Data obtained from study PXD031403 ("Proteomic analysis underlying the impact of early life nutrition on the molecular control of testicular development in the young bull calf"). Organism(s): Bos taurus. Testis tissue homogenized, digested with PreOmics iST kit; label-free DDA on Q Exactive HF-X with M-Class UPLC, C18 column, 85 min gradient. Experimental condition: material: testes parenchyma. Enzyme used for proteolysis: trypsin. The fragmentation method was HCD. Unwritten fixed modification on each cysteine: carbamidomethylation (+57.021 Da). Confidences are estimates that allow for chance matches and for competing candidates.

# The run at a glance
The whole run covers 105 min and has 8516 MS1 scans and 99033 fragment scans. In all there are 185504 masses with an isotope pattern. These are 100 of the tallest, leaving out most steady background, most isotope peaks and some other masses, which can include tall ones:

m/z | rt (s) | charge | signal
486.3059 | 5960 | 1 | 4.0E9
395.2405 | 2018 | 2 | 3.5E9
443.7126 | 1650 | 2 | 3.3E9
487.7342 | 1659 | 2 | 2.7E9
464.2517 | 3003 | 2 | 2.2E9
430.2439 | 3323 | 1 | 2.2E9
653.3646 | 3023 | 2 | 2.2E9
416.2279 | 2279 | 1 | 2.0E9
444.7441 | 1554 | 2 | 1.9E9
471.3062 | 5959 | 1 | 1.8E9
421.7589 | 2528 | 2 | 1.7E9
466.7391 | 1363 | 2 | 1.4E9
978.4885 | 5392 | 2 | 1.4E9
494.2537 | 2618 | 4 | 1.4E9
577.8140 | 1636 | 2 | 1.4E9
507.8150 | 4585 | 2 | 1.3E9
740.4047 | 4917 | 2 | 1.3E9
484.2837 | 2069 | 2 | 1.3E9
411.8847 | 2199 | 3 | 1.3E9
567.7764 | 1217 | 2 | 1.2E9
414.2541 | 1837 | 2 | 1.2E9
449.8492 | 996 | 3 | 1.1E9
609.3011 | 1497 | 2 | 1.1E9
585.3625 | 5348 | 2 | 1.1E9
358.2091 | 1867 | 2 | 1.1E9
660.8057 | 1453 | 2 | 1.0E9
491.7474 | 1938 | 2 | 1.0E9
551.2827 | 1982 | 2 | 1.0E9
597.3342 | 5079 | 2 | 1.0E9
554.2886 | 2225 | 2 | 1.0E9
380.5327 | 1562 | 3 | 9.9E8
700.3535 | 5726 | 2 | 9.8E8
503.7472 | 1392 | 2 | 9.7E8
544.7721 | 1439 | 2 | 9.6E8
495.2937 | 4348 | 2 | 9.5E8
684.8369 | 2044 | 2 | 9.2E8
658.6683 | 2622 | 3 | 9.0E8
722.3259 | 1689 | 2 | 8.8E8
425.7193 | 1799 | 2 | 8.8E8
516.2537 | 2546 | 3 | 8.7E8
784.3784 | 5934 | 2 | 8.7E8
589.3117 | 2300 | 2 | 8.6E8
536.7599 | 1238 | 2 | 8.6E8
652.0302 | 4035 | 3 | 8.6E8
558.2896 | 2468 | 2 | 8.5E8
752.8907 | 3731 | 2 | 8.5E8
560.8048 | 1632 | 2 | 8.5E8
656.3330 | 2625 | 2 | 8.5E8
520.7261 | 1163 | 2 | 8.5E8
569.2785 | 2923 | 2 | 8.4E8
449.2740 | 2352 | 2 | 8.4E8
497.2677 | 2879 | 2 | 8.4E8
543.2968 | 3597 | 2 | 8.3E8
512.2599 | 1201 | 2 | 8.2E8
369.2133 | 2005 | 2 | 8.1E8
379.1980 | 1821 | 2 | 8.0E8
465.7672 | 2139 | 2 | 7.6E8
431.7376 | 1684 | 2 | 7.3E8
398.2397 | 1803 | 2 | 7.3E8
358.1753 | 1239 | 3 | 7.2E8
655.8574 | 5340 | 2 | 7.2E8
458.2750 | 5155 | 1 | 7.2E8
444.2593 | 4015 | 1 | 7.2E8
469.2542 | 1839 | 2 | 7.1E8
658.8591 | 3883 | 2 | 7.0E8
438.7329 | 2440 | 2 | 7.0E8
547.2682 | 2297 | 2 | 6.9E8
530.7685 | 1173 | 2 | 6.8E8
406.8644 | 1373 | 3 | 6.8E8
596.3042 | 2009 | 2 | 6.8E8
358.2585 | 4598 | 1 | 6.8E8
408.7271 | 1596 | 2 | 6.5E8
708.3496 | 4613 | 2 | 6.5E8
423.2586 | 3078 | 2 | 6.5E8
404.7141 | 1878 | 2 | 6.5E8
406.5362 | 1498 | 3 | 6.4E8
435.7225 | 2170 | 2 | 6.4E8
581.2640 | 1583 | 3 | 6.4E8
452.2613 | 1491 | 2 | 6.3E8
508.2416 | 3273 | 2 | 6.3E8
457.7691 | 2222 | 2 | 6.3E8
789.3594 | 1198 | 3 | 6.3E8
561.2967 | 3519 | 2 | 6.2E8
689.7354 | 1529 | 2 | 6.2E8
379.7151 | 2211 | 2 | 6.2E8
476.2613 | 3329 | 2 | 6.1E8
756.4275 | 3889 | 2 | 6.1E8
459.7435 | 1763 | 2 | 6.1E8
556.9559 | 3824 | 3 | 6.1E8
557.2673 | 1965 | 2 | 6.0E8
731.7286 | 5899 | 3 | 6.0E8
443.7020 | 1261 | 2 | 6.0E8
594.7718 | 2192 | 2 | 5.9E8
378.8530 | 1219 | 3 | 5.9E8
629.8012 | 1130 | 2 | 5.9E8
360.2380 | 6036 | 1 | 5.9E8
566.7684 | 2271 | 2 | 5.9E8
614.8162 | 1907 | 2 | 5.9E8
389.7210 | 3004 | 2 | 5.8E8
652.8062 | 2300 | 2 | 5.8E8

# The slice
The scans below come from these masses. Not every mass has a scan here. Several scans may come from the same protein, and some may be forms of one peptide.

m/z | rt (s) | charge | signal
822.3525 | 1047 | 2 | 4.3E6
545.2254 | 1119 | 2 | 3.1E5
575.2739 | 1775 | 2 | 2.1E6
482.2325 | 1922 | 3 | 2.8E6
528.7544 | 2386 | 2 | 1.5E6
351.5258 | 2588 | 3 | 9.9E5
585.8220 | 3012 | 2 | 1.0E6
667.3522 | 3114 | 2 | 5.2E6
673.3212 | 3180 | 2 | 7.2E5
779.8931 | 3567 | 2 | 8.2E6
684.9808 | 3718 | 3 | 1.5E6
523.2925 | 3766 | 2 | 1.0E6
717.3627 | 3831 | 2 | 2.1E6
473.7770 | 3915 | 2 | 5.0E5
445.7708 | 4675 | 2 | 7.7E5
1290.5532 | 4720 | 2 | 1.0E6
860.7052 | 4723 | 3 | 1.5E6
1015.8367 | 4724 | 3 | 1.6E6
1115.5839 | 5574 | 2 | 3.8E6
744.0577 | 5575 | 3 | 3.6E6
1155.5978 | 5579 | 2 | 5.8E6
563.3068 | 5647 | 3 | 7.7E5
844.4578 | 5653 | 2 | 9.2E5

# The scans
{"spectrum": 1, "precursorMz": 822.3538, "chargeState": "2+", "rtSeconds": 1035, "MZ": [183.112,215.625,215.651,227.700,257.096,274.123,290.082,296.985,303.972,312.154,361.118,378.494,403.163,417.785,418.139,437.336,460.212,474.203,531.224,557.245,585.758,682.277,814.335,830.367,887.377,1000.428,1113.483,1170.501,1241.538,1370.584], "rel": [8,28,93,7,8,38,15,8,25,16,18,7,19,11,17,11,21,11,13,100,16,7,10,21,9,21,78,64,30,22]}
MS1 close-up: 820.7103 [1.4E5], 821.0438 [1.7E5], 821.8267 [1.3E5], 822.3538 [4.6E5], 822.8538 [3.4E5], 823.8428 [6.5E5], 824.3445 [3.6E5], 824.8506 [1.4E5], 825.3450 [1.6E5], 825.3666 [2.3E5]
What each peak is: 460.212 = y(4); 830.367 = y(8); 887.377 = y(9); 1000.428 = y(10); 1113.483 = y(11); 557.245 = y(11)++; 1170.501 = y(12); 585.758 = y(12)++; 1241.538 = y(13); 1370.584 = y(14); 274.123 = b(2); 403.163 = b(3); 474.203 = b(4); 531.224 = b(5); 814.335 = b(8); 290.082 = int. CE; 361.118 = int. CEA; 418.139 = int. CEAG
Top hit: ICEAGP[+15.9949]P[+15.9949]GP[+15.9949]P[+15.9949]GSP[+15.9949]GDR (moderate, 75%)

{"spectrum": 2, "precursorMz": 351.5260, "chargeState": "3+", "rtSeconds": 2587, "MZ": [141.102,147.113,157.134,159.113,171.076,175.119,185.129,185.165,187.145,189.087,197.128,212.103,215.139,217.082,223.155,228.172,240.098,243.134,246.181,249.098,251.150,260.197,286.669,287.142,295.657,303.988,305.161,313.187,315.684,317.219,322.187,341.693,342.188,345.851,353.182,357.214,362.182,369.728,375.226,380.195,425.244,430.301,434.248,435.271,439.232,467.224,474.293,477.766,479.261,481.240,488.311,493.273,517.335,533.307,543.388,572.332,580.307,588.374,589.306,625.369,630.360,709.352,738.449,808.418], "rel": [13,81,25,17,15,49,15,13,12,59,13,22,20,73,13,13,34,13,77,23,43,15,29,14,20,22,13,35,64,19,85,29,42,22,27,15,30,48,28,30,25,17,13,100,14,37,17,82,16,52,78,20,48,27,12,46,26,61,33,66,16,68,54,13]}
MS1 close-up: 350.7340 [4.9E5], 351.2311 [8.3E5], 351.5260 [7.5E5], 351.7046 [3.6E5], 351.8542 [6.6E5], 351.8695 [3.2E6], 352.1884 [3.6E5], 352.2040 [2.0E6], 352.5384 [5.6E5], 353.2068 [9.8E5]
What each peak is: 175.119 = y(1); 322.187 = y(2); 435.271 = y(3); 572.332 = y(4); 286.669 = y(4)++; 240.098 = b(2); 353.182 = b(3); 481.240 = b(4); 305.161 = y(2)-NH3; 342.188 = y(5)-NH3++; 212.103 = a(2); 345.851 = parent-NH3+++
Top hit: QE[-18.0106]IQHLFR (moderate, 65%)

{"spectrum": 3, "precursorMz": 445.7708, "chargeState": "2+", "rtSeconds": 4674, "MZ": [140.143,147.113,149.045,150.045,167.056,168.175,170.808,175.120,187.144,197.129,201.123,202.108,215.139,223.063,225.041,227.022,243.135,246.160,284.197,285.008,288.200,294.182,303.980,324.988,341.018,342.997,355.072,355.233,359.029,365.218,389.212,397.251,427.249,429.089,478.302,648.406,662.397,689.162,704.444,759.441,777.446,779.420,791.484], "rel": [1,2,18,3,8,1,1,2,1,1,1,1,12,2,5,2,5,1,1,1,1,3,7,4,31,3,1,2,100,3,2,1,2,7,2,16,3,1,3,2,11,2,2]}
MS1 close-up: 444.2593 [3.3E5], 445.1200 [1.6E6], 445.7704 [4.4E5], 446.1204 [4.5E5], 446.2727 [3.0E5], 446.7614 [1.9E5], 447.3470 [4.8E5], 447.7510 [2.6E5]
What each peak is: 147.113 = y(1); 294.182 = y(2); 365.218 = y(3); 478.302 = y(4); 648.406 = y(6); 777.446 = y(7); 243.135 = b(2); 759.441 = y(7)-H2O; 215.139 = a(2)
Top hit: LEGLLAFK (very strong, 99%)

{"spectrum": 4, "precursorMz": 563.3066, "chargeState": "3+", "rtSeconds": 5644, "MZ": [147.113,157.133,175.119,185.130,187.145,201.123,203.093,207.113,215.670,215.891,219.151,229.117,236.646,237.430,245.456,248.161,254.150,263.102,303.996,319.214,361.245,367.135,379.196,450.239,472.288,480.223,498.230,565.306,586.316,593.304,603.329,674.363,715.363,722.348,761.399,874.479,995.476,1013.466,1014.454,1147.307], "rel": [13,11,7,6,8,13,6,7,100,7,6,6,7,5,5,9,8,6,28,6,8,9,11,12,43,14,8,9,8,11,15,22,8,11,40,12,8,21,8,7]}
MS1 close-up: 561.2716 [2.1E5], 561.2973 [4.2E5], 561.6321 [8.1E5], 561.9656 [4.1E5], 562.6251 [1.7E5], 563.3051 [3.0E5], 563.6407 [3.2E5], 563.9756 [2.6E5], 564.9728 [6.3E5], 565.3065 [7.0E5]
What each peak is: 175.119 = y(1); 472.288 = y(4); 236.646 = y(4)++; 603.329 = y(5); 674.363 = y(6); 761.399 = y(7); 874.479 = y(8); 586.316 = b(6); 715.363 = b(7)
Top hit: SSQVAIEVLSAMPTVR (very strong, 99%)

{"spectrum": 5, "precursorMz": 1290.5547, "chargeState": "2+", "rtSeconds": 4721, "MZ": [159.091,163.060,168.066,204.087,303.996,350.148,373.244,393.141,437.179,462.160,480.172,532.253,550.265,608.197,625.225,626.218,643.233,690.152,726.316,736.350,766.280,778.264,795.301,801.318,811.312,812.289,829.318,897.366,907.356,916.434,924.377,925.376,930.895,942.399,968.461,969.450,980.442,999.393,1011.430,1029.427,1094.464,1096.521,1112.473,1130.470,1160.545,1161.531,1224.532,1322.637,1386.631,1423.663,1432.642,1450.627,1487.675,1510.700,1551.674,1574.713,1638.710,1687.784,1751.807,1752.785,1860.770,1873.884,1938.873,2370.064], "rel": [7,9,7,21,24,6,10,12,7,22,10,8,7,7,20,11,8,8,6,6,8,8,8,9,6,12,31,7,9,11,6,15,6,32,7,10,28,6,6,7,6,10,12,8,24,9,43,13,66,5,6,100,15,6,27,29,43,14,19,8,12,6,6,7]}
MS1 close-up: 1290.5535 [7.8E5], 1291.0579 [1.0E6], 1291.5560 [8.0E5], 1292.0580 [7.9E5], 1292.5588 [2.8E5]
What each peak is: 373.244 = y(3); 736.350 = y(6); 980.442 = y(8); 1224.532 = y(10); 1450.627 = y(12); 1551.674 = y(13); 1638.710 = y(14); 1751.807 = y(15); 969.450 = y(16)++; 393.141 = b(3); 480.172 = b(4); 643.233 = b(5); 829.318 = b(6); 942.399 = b(7); 1029.427 = b(8); 1130.470 = b(9); 1386.631 = y(12)-CH4SO; 1487.675 = y(13)-CH4SO; 1574.713 = y(14)-CH4SO; 1687.784 = y(15)-CH4SO; 462.160 = b(4)-H2O; 625.225 = b(5)-H2O; 626.218 = b(5)-NH3; 811.312 = b(6)-H2O; 812.289 = b(6)-NH3; 924.377 = b(7)-H2O; 925.376 = b(7)-NH3; 1011.430 = b(8)-H2O; 1112.473 = b(9)-H2O; 801.318 = a(6); 350.148 = int. YW; 437.179 = int. SYW; 550.265 = int. SYWL; 159.091 = imm(W)
Top hit: NDYSYWLSTPEPM[+15.9949]PM[+15.9949]SM[+15.9949]EP[+15.9949]LK (weak, 40%) / NDYSYWLSTPEP[+15.9949]MPM[+15.9949]SM[+15.9949]EP[+15.9949]LK (very weak, 20%) / NDYSYWLSTPEPM[+15.9949]P[+15.9949]MSM[+15.9949]EP[+15.9949]LK (very weak, 10%)
The site of the modification is ambiguous.

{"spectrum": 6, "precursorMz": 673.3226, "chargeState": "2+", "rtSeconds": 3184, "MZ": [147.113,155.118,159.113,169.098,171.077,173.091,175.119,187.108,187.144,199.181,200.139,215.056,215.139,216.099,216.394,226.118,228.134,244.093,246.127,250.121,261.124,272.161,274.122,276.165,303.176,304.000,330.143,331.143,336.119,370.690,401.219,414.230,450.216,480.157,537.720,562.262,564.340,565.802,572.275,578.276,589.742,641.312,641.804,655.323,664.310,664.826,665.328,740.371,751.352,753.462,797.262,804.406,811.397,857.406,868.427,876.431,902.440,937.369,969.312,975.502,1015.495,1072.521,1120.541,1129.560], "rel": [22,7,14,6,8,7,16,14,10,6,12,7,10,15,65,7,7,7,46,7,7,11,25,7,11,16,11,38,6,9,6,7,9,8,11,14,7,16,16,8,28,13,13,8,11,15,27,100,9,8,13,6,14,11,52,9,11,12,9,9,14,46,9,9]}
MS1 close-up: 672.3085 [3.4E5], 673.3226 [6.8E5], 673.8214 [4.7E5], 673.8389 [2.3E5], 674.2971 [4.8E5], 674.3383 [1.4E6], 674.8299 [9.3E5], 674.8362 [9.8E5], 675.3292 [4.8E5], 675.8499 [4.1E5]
What each peak is: 175.119 = y(1); 303.176 = y(3); 572.275 = y(6); 740.371 = y(8); 370.690 = y(8)++; 811.397 = y(9); 868.427 = y(10); 1015.495 = y(11); 1072.521 = y(12); 274.122 = b(2); 331.143 = b(3); 246.127 = a(2); 664.310 = parent-H2O++; 169.098 = int. AP; 226.118 = int. GAP; 244.093 = int. DAG
Top hit: CLGFGAPAGPDAGR (very strong, 99%)

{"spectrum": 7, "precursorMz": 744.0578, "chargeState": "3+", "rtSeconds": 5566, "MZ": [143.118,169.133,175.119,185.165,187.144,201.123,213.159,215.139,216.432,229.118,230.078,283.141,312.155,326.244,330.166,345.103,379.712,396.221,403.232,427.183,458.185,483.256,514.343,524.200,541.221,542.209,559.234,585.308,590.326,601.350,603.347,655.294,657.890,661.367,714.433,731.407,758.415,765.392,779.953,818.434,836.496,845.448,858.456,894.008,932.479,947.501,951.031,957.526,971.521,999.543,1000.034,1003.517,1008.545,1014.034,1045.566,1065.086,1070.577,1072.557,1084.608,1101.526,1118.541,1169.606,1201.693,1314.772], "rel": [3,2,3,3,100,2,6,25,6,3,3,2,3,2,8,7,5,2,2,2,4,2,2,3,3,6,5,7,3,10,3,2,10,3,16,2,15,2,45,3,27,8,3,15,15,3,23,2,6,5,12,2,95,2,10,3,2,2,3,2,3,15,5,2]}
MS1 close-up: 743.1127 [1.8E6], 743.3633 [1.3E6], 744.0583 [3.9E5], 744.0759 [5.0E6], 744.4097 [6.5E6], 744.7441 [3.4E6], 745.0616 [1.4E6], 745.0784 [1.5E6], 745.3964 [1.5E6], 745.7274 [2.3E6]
What each peak is: 175.119 = y(1); 403.232 = y(3); 603.347 = y(5); 731.407 = y(6); 818.434 = y(7); 932.479 = y(8); 1003.517 = y(9); 1118.541 = y(10); 213.159 = b(2); 326.244 = b(3); 999.543 = b(10); 1101.526 = y(10)-NH3; 185.165 = a(2)
Top hit: VLILDDATSALDANSQSLVER (strong, 90%)

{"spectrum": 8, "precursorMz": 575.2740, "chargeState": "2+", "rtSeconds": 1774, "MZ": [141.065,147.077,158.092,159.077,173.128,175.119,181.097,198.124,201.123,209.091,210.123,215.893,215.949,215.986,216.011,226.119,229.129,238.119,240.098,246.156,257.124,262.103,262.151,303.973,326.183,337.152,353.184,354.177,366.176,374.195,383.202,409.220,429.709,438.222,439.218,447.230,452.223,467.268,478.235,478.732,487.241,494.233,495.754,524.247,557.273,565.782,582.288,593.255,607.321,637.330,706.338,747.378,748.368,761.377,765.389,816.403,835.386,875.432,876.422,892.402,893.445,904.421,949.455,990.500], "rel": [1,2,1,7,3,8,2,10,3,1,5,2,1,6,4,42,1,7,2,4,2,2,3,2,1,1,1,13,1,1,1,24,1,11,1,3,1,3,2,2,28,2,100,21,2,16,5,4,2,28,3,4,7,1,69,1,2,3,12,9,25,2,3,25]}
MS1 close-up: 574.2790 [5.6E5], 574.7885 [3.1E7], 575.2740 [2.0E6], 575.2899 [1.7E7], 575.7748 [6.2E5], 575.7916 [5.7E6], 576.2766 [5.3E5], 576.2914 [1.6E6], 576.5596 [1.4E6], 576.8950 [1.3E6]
What each peak is: 175.119 = y(1); 262.151 = y(2); 593.255 = y(5); 706.338 = y(6); 835.386 = y(7); 892.402 = y(8); 159.077 = b(2); 158.092 = y(1)-NH3; 141.065 = b(2)-H2O
Top hit: SAVGELSEDSR (strong, 90%)
Probably mixed in: GTPQQIDYAR, charge 2, m/z 574.79; its peaks: 246.156 = y(2); 409.220 = y(3); 524.247 = y(4); 637.330 = y(5); 765.389 = y(6); 893.445 = y(7); 990.500 = y(8)

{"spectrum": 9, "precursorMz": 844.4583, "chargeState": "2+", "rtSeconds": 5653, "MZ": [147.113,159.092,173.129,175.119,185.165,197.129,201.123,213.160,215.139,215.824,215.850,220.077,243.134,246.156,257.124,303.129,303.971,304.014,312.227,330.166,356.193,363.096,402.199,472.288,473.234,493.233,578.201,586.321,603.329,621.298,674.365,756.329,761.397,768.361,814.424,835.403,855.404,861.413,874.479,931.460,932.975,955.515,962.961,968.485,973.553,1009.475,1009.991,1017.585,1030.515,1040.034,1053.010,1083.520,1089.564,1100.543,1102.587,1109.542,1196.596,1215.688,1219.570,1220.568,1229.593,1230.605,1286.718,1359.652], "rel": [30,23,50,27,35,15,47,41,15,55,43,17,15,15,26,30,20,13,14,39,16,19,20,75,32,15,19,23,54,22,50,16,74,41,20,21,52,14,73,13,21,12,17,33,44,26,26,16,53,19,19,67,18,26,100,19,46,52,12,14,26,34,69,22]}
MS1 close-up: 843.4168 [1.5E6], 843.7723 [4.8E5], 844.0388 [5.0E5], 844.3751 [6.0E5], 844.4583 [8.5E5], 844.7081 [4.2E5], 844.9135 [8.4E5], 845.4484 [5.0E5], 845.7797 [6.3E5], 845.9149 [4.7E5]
Same neutral mass as scan 4, at another charge and at about the same time. The peaks in common include scan 4's b(6), y(1), y(4), y(5), y(6), y(7) and y(8).
What each peak is: 175.119 = y(1); 472.288 = y(4); 603.329 = y(5); 674.365 = y(6); 761.397 = y(7); 874.479 = y(8); 973.553 = y(9); 1102.587 = y(10); 1215.688 = y(11); 1286.718 = y(12); 303.129 = b(3); 402.199 = b(4); 473.234 = b(5); 586.321 = b(6); 814.424 = b(8)
Top hit: SSQVAIEVLSAMPTVR (very strong, 99%)
Probably mixed in: SLEYLDLSFNQMTK, charge 2, m/z 844.91; its peaks: 147.113 = y(1); 201.123 = b(2); 330.166 = b(3); 621.298 = y(5); 855.404 = y(7); 968.485 = y(8); 1083.520 = y(9); 1196.596 = y(10); 1359.652 = y(11)

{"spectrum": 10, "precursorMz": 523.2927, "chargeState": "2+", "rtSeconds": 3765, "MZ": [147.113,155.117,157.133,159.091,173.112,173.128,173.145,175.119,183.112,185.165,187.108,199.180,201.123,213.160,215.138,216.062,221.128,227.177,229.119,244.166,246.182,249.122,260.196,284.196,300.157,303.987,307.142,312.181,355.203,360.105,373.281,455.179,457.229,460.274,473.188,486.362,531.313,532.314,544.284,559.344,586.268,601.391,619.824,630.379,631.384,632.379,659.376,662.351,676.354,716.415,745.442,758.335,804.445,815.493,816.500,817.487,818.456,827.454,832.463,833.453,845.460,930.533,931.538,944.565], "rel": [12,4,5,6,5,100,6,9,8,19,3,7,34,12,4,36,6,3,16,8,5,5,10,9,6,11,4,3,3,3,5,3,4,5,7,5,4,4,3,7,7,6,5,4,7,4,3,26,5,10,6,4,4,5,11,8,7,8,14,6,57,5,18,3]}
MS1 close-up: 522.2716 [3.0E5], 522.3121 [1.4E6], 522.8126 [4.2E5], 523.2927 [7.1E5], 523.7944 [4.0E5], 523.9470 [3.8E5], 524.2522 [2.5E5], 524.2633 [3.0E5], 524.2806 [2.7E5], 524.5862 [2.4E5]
What each peak is: 147.113 = y(1); 260.196 = y(2); 373.281 = y(3); 486.362 = y(4); 601.391 = y(5); 716.415 = y(6); 845.460 = y(7); 201.123 = b(2); 827.454 = y(7)-H2O; 183.112 = b(2)-H2O; 173.128 = a(2); 360.105 = int. EDD; 457.229 = int. DDLL; 473.188 = int. EDDL
Top hit: TVEDDLLLK (very strong, 99%)

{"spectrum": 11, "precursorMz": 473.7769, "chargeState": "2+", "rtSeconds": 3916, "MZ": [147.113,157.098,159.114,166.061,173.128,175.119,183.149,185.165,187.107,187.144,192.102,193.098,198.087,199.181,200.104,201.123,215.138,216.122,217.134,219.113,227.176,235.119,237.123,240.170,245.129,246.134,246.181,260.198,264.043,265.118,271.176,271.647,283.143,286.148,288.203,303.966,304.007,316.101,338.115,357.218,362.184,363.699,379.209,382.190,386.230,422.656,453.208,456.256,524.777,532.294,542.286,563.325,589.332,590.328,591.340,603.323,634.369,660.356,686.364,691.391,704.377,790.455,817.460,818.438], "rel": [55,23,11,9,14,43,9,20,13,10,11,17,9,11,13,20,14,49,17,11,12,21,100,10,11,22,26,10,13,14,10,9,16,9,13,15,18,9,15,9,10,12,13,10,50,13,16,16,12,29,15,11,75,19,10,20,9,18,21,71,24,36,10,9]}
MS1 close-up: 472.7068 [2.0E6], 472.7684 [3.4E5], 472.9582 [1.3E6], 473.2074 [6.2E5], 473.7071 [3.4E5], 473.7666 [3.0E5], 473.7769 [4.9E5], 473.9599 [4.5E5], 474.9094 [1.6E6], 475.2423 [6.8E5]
What each peak is: 175.119 = y(1); 379.209 = y(3); 563.325 = y(5); 634.369 = y(6); 691.391 = y(7); 790.455 = y(8); 157.098 = b(2); 362.184 = y(3)-NH3
Top hit: GVVGAALGFR (very strong, 99%)

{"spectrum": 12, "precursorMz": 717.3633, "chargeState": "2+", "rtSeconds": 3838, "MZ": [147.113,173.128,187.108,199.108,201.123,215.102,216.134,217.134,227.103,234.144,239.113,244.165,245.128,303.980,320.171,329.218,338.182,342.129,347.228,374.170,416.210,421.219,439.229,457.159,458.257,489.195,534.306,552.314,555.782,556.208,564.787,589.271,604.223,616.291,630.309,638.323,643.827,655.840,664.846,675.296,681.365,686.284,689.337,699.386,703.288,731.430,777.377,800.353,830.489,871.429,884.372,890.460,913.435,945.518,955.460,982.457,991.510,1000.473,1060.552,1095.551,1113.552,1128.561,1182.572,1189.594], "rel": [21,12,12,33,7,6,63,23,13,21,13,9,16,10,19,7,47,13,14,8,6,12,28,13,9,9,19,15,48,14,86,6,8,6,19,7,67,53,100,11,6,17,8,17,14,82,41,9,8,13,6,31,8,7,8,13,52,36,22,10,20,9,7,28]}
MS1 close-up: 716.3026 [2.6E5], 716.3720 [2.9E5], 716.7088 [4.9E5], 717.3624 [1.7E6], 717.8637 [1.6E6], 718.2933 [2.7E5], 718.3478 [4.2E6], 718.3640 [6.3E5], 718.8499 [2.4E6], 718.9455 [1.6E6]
What each peak is: 147.113 = y(1); 234.144 = y(2); 347.228 = y(3); 731.430 = y(7); 830.489 = y(8); 945.518 = y(9); 1060.552 = y(10); 1189.594 = y(11); 643.827 = y(12)++; 245.128 = b(2); 374.170 = b(3); 489.195 = b(4); 604.223 = b(5); 703.288 = b(6); 800.353 = b(7); 216.134 = y(2)-H2O; 329.218 = y(3)-H2O; 1182.572 = b(11)-H2O; 217.134 = a(2); 675.296 = a(6); 342.129 = int. PED; 457.159 = int. PEDD
Top hit: FPEDDVPSTVLSK (very strong, 99%)

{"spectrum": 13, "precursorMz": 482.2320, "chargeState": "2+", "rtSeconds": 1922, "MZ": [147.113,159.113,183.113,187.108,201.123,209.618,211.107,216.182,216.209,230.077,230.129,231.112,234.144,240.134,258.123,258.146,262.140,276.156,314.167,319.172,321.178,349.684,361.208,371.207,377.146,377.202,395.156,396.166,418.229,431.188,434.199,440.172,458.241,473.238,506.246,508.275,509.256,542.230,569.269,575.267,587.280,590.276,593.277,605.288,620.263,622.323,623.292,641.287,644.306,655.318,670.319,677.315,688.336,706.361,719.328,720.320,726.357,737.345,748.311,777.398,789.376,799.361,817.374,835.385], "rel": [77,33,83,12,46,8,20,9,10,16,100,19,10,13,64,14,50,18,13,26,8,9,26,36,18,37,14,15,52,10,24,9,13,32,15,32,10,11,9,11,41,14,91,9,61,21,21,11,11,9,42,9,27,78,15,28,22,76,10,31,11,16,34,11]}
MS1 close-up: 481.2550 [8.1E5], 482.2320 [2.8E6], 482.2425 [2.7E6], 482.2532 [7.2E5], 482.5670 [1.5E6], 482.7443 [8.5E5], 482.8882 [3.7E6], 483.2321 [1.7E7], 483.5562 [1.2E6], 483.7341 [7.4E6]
What each peak is: no ion series assigned
Top hit: unassigned

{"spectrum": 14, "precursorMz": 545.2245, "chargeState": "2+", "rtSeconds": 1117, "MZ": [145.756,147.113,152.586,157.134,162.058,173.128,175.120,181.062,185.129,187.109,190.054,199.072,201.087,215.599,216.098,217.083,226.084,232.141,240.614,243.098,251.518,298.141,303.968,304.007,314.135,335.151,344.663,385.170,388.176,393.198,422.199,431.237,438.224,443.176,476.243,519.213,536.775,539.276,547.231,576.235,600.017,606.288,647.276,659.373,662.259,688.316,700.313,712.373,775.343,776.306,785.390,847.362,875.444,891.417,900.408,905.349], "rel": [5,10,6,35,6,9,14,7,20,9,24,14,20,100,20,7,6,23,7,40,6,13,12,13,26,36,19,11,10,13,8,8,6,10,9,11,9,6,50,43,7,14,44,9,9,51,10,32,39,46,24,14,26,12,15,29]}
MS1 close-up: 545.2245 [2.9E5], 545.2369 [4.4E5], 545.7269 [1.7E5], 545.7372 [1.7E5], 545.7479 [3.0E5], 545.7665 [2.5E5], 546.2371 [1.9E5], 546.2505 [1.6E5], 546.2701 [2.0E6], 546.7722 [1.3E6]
What each peak is: 175.120 = y(1); 232.141 = y(2); 519.213 = y(5); 576.235 = y(6); 647.276 = y(7); 776.306 = y(8); 847.362 = y(9); 243.098 = b(2); 314.135 = b(3); 443.176 = b(4)
Top hit: [+42.0106]-AEAEAGGDDGR (very strong, 99%)

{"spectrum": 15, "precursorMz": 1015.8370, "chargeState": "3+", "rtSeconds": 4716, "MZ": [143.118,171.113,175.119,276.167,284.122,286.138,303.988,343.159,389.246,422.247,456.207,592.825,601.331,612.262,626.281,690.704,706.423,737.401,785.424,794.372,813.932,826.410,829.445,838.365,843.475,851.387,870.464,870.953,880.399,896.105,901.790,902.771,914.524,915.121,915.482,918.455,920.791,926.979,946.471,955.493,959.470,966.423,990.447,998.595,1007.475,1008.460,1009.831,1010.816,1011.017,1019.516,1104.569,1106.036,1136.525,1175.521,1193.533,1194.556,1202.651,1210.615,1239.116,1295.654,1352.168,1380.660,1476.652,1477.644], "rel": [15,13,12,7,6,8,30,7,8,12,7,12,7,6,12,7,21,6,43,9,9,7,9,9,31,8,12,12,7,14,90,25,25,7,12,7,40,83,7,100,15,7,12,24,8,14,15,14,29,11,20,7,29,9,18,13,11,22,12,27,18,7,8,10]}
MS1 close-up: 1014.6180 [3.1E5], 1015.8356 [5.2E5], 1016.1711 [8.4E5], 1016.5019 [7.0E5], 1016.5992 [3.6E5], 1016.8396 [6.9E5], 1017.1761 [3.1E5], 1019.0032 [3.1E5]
What each peak is: 175.119 = y(1); 276.167 = y(2); 389.246 = y(3); 706.423 = y(6); 843.475 = y(7); 422.247 = y(7)++; 914.524 = y(8); 601.331 = y(11)++; 785.424 = y(15)++; 813.932 = y(16)++; 870.464 = y(17)++; 926.979 = y(18)++; 955.493 = y(19)++; 1019.516 = y(20)++; 1104.569 = y(22)++; 1210.615 = y(24)++; 1239.116 = y(25)++; 1295.654 = y(26)++; 1352.168 = y(27)++; 1380.660 = y(28)++; 920.791 = y(28)+++; 171.113 = b(2); 286.138 = b(3); 343.159 = b(4); 456.207 = b(5); 626.281 = b(7); 838.365 = b(9); 1008.460 = b(11); 1136.525 = b(12); 1193.533 = b(13); 1476.652 = b(16); 592.825 = y(11)-NH3++; 918.455 = y(18)-NH3++; 946.471 = y(19)-H2O++; 1011.017 = y(20)-NH3++; 990.447 = b(11)-H2O; 1175.521 = b(13)-H2O; 143.118 = a(2); 1009.831 = parent-H2O+++; 284.122 = int. GP[+15.9949]P[+15.9949]; 1477.644 = b(16) isotope
Top hit: GLDGP[+15.9949]P[+15.9949]GPDGLQGP[+15.9949]P[+15.9949]GPP[+15.9949]GTSSIAHGFLITR (moderate, 70%)

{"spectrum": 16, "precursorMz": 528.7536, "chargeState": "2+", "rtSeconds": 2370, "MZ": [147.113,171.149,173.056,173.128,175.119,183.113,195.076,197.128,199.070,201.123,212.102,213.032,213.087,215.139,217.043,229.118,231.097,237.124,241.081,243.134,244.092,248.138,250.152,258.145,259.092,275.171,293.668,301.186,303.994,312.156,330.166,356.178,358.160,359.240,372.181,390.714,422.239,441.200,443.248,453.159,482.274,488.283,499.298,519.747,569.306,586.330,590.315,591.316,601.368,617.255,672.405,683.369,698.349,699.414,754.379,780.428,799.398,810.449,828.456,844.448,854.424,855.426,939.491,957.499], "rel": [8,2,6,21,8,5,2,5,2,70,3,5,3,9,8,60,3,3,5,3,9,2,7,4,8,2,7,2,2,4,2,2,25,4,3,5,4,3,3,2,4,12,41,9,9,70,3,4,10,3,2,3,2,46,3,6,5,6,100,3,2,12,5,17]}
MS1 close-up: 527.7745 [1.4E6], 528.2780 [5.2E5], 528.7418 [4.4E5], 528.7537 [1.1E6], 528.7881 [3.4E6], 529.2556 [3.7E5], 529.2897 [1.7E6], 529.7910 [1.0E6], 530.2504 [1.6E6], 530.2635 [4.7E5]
What each peak is: 147.113 = y(1); 275.171 = y(2); 422.239 = y(3); 569.306 = y(4); 698.349 = y(5); 799.398 = y(6); 258.145 = y(2)-NH3; 241.081 = b(2)-NH3; 617.255 = b(5)-H2O; 519.747 = parent-H2O++
Top hit: QETEFFQK (strong, 90%)

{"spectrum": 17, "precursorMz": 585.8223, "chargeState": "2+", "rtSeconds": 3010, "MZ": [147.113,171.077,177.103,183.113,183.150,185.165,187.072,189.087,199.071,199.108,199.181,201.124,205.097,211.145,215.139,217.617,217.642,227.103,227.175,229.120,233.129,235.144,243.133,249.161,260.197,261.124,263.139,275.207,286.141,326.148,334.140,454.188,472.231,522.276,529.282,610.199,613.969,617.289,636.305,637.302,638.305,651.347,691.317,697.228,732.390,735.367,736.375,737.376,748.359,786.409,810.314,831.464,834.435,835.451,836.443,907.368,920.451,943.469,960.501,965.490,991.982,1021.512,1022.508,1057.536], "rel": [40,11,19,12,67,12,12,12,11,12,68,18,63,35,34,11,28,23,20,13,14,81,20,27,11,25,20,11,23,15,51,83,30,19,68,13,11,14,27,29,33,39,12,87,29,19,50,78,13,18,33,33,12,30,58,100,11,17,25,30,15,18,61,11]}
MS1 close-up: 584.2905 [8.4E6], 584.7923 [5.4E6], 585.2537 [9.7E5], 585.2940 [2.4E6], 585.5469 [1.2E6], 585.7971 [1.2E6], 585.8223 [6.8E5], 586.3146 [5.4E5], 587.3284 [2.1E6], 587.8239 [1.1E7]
What each peak is: 147.113 = y(1); 732.390 = y(8); 831.464 = y(9); 960.501 = y(10); 529.282 = y(11)++; 211.145 = b(2); 943.469 = y(10)-NH3; 183.150 = a(2)
Top hit: IPEVGSLGAAEK (strong, 90%)

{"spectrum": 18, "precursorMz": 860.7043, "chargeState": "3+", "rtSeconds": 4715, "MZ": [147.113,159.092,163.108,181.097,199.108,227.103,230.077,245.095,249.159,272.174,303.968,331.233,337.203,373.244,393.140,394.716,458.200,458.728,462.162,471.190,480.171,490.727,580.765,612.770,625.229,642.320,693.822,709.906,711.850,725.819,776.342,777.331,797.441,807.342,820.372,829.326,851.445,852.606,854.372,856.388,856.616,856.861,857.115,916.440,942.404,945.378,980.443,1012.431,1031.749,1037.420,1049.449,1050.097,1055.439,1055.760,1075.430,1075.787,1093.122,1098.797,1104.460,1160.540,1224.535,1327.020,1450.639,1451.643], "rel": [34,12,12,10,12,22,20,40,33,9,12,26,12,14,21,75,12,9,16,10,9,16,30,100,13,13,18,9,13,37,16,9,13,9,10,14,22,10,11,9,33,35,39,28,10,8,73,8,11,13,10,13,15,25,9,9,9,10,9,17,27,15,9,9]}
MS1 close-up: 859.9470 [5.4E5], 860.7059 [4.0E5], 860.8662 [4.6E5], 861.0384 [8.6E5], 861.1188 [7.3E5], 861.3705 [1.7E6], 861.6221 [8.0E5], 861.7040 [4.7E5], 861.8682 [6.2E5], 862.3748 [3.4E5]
What each peak is: 147.113 = y(1); 373.244 = y(3); 980.443 = y(8); 490.727 = y(8)++; 1224.535 = y(10); 612.770 = y(10)++; 1450.639 = y(12); 725.819 = y(12)++; 776.342 = y(13)++; 230.077 = b(2); 393.140 = b(3); 480.171 = b(4); 829.326 = b(6); 942.404 = b(7); 916.440 = y(8)-CH4SO; 458.728 = y(8)-CH4SO++; 1160.540 = y(10)-CH4SO; 693.822 = y(12)-CH4SO++; 462.162 = b(4)-H2O; 625.229 = b(5)-H2O; 471.190 = int. PEPM[+15.9949]; 159.092 = imm(W); 1451.643 = y(12) isotope
Top hit: NDYSYWLSTPEPM[+15.9949]PM[+15.9949]SM[+15.9949]EP[+15.9949]LK (weak, 45%) / NDYSYWLSTPEP[+15.9949]MPM[+15.9949]SM[+15.9949]EP[+15.9949]LK (very weak, 10%) / NDYSYWLSTPEPM[+15.9949]P[+15.9949]MSM[+15.9949]EP[+15.9949]LK (very weak, 10%) / NDYSYWLSTPEPM[+15.9949]P[+15.9949]M[+15.9949]SMEP[+15.9949]LK (very weak, 5%)
The site of the modification is ambiguous.

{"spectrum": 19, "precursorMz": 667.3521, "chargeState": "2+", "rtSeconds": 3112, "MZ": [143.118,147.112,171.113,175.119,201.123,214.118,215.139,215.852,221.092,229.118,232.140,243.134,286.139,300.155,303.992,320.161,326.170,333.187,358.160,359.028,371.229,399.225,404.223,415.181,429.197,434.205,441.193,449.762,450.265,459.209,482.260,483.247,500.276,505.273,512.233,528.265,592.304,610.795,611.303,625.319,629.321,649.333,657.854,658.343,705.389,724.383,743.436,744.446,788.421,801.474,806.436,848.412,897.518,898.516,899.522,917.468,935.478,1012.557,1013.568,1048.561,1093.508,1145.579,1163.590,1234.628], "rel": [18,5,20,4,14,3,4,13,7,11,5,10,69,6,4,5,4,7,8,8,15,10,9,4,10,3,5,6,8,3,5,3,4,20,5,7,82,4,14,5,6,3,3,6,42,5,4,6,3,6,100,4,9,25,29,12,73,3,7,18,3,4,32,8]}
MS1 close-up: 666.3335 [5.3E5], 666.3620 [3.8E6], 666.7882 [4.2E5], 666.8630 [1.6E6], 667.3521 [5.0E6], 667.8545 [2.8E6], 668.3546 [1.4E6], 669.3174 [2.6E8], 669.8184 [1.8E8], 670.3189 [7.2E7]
What each peak is: 175.119 = y(1); 232.140 = y(2); 333.187 = y(3); 404.223 = y(4); 505.273 = y(5); 592.304 = y(6); 705.389 = y(7); 806.436 = y(8); 935.478 = y(9); 1048.561 = y(10); 1163.590 = y(11); 1234.628 = y(12); 171.113 = b(2); 286.139 = b(3); 399.225 = b(4); 528.265 = b(5); 788.421 = y(8)-H2O; 917.468 = y(9)-H2O; 1145.579 = y(11)-H2O; 611.303 = b(6)-H2O; 724.383 = b(7)-H2O; 143.118 = a(2); 371.229 = a(4); 658.343 = parent-H2O++; 201.123 = int. IS; 215.139 = int. TI; 229.118 = int. DL; 243.134 = int. LE; 300.155 = int. ADL; 358.160 = int. DLE; 429.197 = int. ADLE; 459.209 = int. DLET
Top hit: VADLETISTATGR (very strong, 99%)
Probably mixed in: YGVNPGPIVGTTR, charge 2, m/z 665.86; its peaks: 221.092 = b(2); 320.161 = b(3); 434.205 = b(4); 743.436 = y(7); 897.518 = y(9)

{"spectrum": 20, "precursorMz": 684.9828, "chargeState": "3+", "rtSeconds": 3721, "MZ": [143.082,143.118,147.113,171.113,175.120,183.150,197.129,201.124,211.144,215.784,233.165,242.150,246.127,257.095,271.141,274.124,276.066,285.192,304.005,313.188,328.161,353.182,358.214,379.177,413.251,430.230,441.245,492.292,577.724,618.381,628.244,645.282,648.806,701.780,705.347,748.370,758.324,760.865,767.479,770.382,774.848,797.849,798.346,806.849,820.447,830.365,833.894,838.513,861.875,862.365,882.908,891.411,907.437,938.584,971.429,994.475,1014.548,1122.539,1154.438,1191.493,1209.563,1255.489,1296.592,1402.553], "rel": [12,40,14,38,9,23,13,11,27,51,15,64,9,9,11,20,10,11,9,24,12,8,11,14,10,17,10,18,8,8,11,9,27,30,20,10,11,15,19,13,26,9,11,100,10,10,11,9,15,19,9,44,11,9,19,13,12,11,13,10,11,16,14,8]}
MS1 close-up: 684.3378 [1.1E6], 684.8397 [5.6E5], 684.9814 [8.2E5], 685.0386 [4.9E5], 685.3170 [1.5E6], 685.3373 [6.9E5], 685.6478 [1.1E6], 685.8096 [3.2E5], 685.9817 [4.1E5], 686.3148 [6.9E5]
What each peak is: 379.177 = y(3); 645.282 = y(5); 1154.438 = y(9); 577.724 = y(9)++; 1255.489 = y(10); 628.244 = y(10)++; 1402.553 = y(11); 701.780 = y(11)++; 758.324 = y(12)++; 806.849 = y(13)++; 171.113 = b(2); 242.150 = b(3); 313.188 = b(4); 441.245 = b(5); 1191.493 = y(10)-CH4SO; 774.848 = y(13)-CH4SO++; 797.849 = y(13)-H2O++; 861.875 = y(14)-H2O++; 862.365 = y(14)-NH3++; 143.118 = a(2); 285.192 = a(4); 413.251 = a(5); 143.082 = int. AA; 183.150 = int. PL-CO; 211.144 = int. PL; 271.141 = int. AAQ; 358.214 = int. PLF; 798.346 = y(13)-H2O++ isotope
Top hit: GIAAQPLFTGYCEHEGRM[+15.9949] (very strong, 99%)
Probably mixed in: LCDEQLSSQSHYDFGLR, charge 3, m/z 685.65; its peaks: 175.120 = y(1); 274.124 = b(2); 492.292 = y(4); 770.382 = y(6); 994.475 = y(8); 1122.539 = y(9); 1209.563 = y(10); 1296.592 = y(11)

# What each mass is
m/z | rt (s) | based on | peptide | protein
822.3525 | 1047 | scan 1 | ICEAGP[+15.9949]P[+15.9949]GP[+15.9949]P[+15.9949]GSP[+15.9949]GDR (uncertain) | COL4A5, if the peptide is right
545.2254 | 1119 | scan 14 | [+42.0106]-AEAEAGGDDGR | PGP
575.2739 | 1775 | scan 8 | SAVGELSEDSR | ITGB2
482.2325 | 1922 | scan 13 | unlabelled | -
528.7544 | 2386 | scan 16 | QETEFFQK | TAP1
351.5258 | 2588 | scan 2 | QE[-18.0106]IQHLFR (uncertain) | RPN2, if the peptide is right
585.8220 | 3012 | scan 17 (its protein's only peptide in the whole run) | IPEVGSLGAAEK | TNIP1 (rests on one peptide)
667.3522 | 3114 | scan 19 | VADLETISTATGR | TM7SF2
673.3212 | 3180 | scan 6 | CLGFGAPAGPDAGR | PGP
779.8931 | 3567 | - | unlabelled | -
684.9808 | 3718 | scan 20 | GIAAQPLFTGYCEHEGRM[+15.9949] | HEXB
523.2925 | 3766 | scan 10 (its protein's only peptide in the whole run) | TVEDDLLLK | FRA10AC1 (rests on one peptide)
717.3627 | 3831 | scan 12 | FPEDDVPSTVLSK | RPN2
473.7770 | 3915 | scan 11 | GVVGAALGFR | TAP1
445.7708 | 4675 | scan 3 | LEGLLAFK | AUH
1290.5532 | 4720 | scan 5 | NDYSYWLSTPEPM[+15.9949]PM[+15.9949]SM[+15.9949]EP[+15.9949]LK (only a guess) | COL4A5, if the peptide is right
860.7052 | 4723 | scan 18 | NDYSYWLSTPEPM[+15.9949]PM[+15.9949]SM[+15.9949]EP[+15.9949]LK (only a guess) | COL4A5, if the peptide is right
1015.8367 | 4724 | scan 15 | GLDGP[+15.9949]P[+15.9949]GPDGLQGP[+15.9949]P[+15.9949]GPP[+15.9949]GTSSIAHGFLITR (uncertain) | COL4A5, if the peptide is right
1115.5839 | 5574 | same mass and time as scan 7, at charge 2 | VLILDDATSALDANSQSLVER | TAP1
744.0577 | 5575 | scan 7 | VLILDDATSALDANSQSLVER | TAP1
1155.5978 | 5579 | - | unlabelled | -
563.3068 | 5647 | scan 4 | SSQVAIEVLSAMPTVR | TAP1
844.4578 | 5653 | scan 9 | SSQVAIEVLSAMPTVR | TAP1

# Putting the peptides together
- Scans 4, 7, 9, 11 and 16: 4 peptides of Antigen peptide transporter 1 (TAP1, A6QPZ6). These scans cover residues 74-83, 271-278, 363-378 and 663-683 of its 750 residues.
- Scans 6 and 14: 2 peptides of Glycerol-3-phosphate phosphatase (PGP, Q2T9S4). These scans cover residues 2-12 and 83-96 of its 321 residues.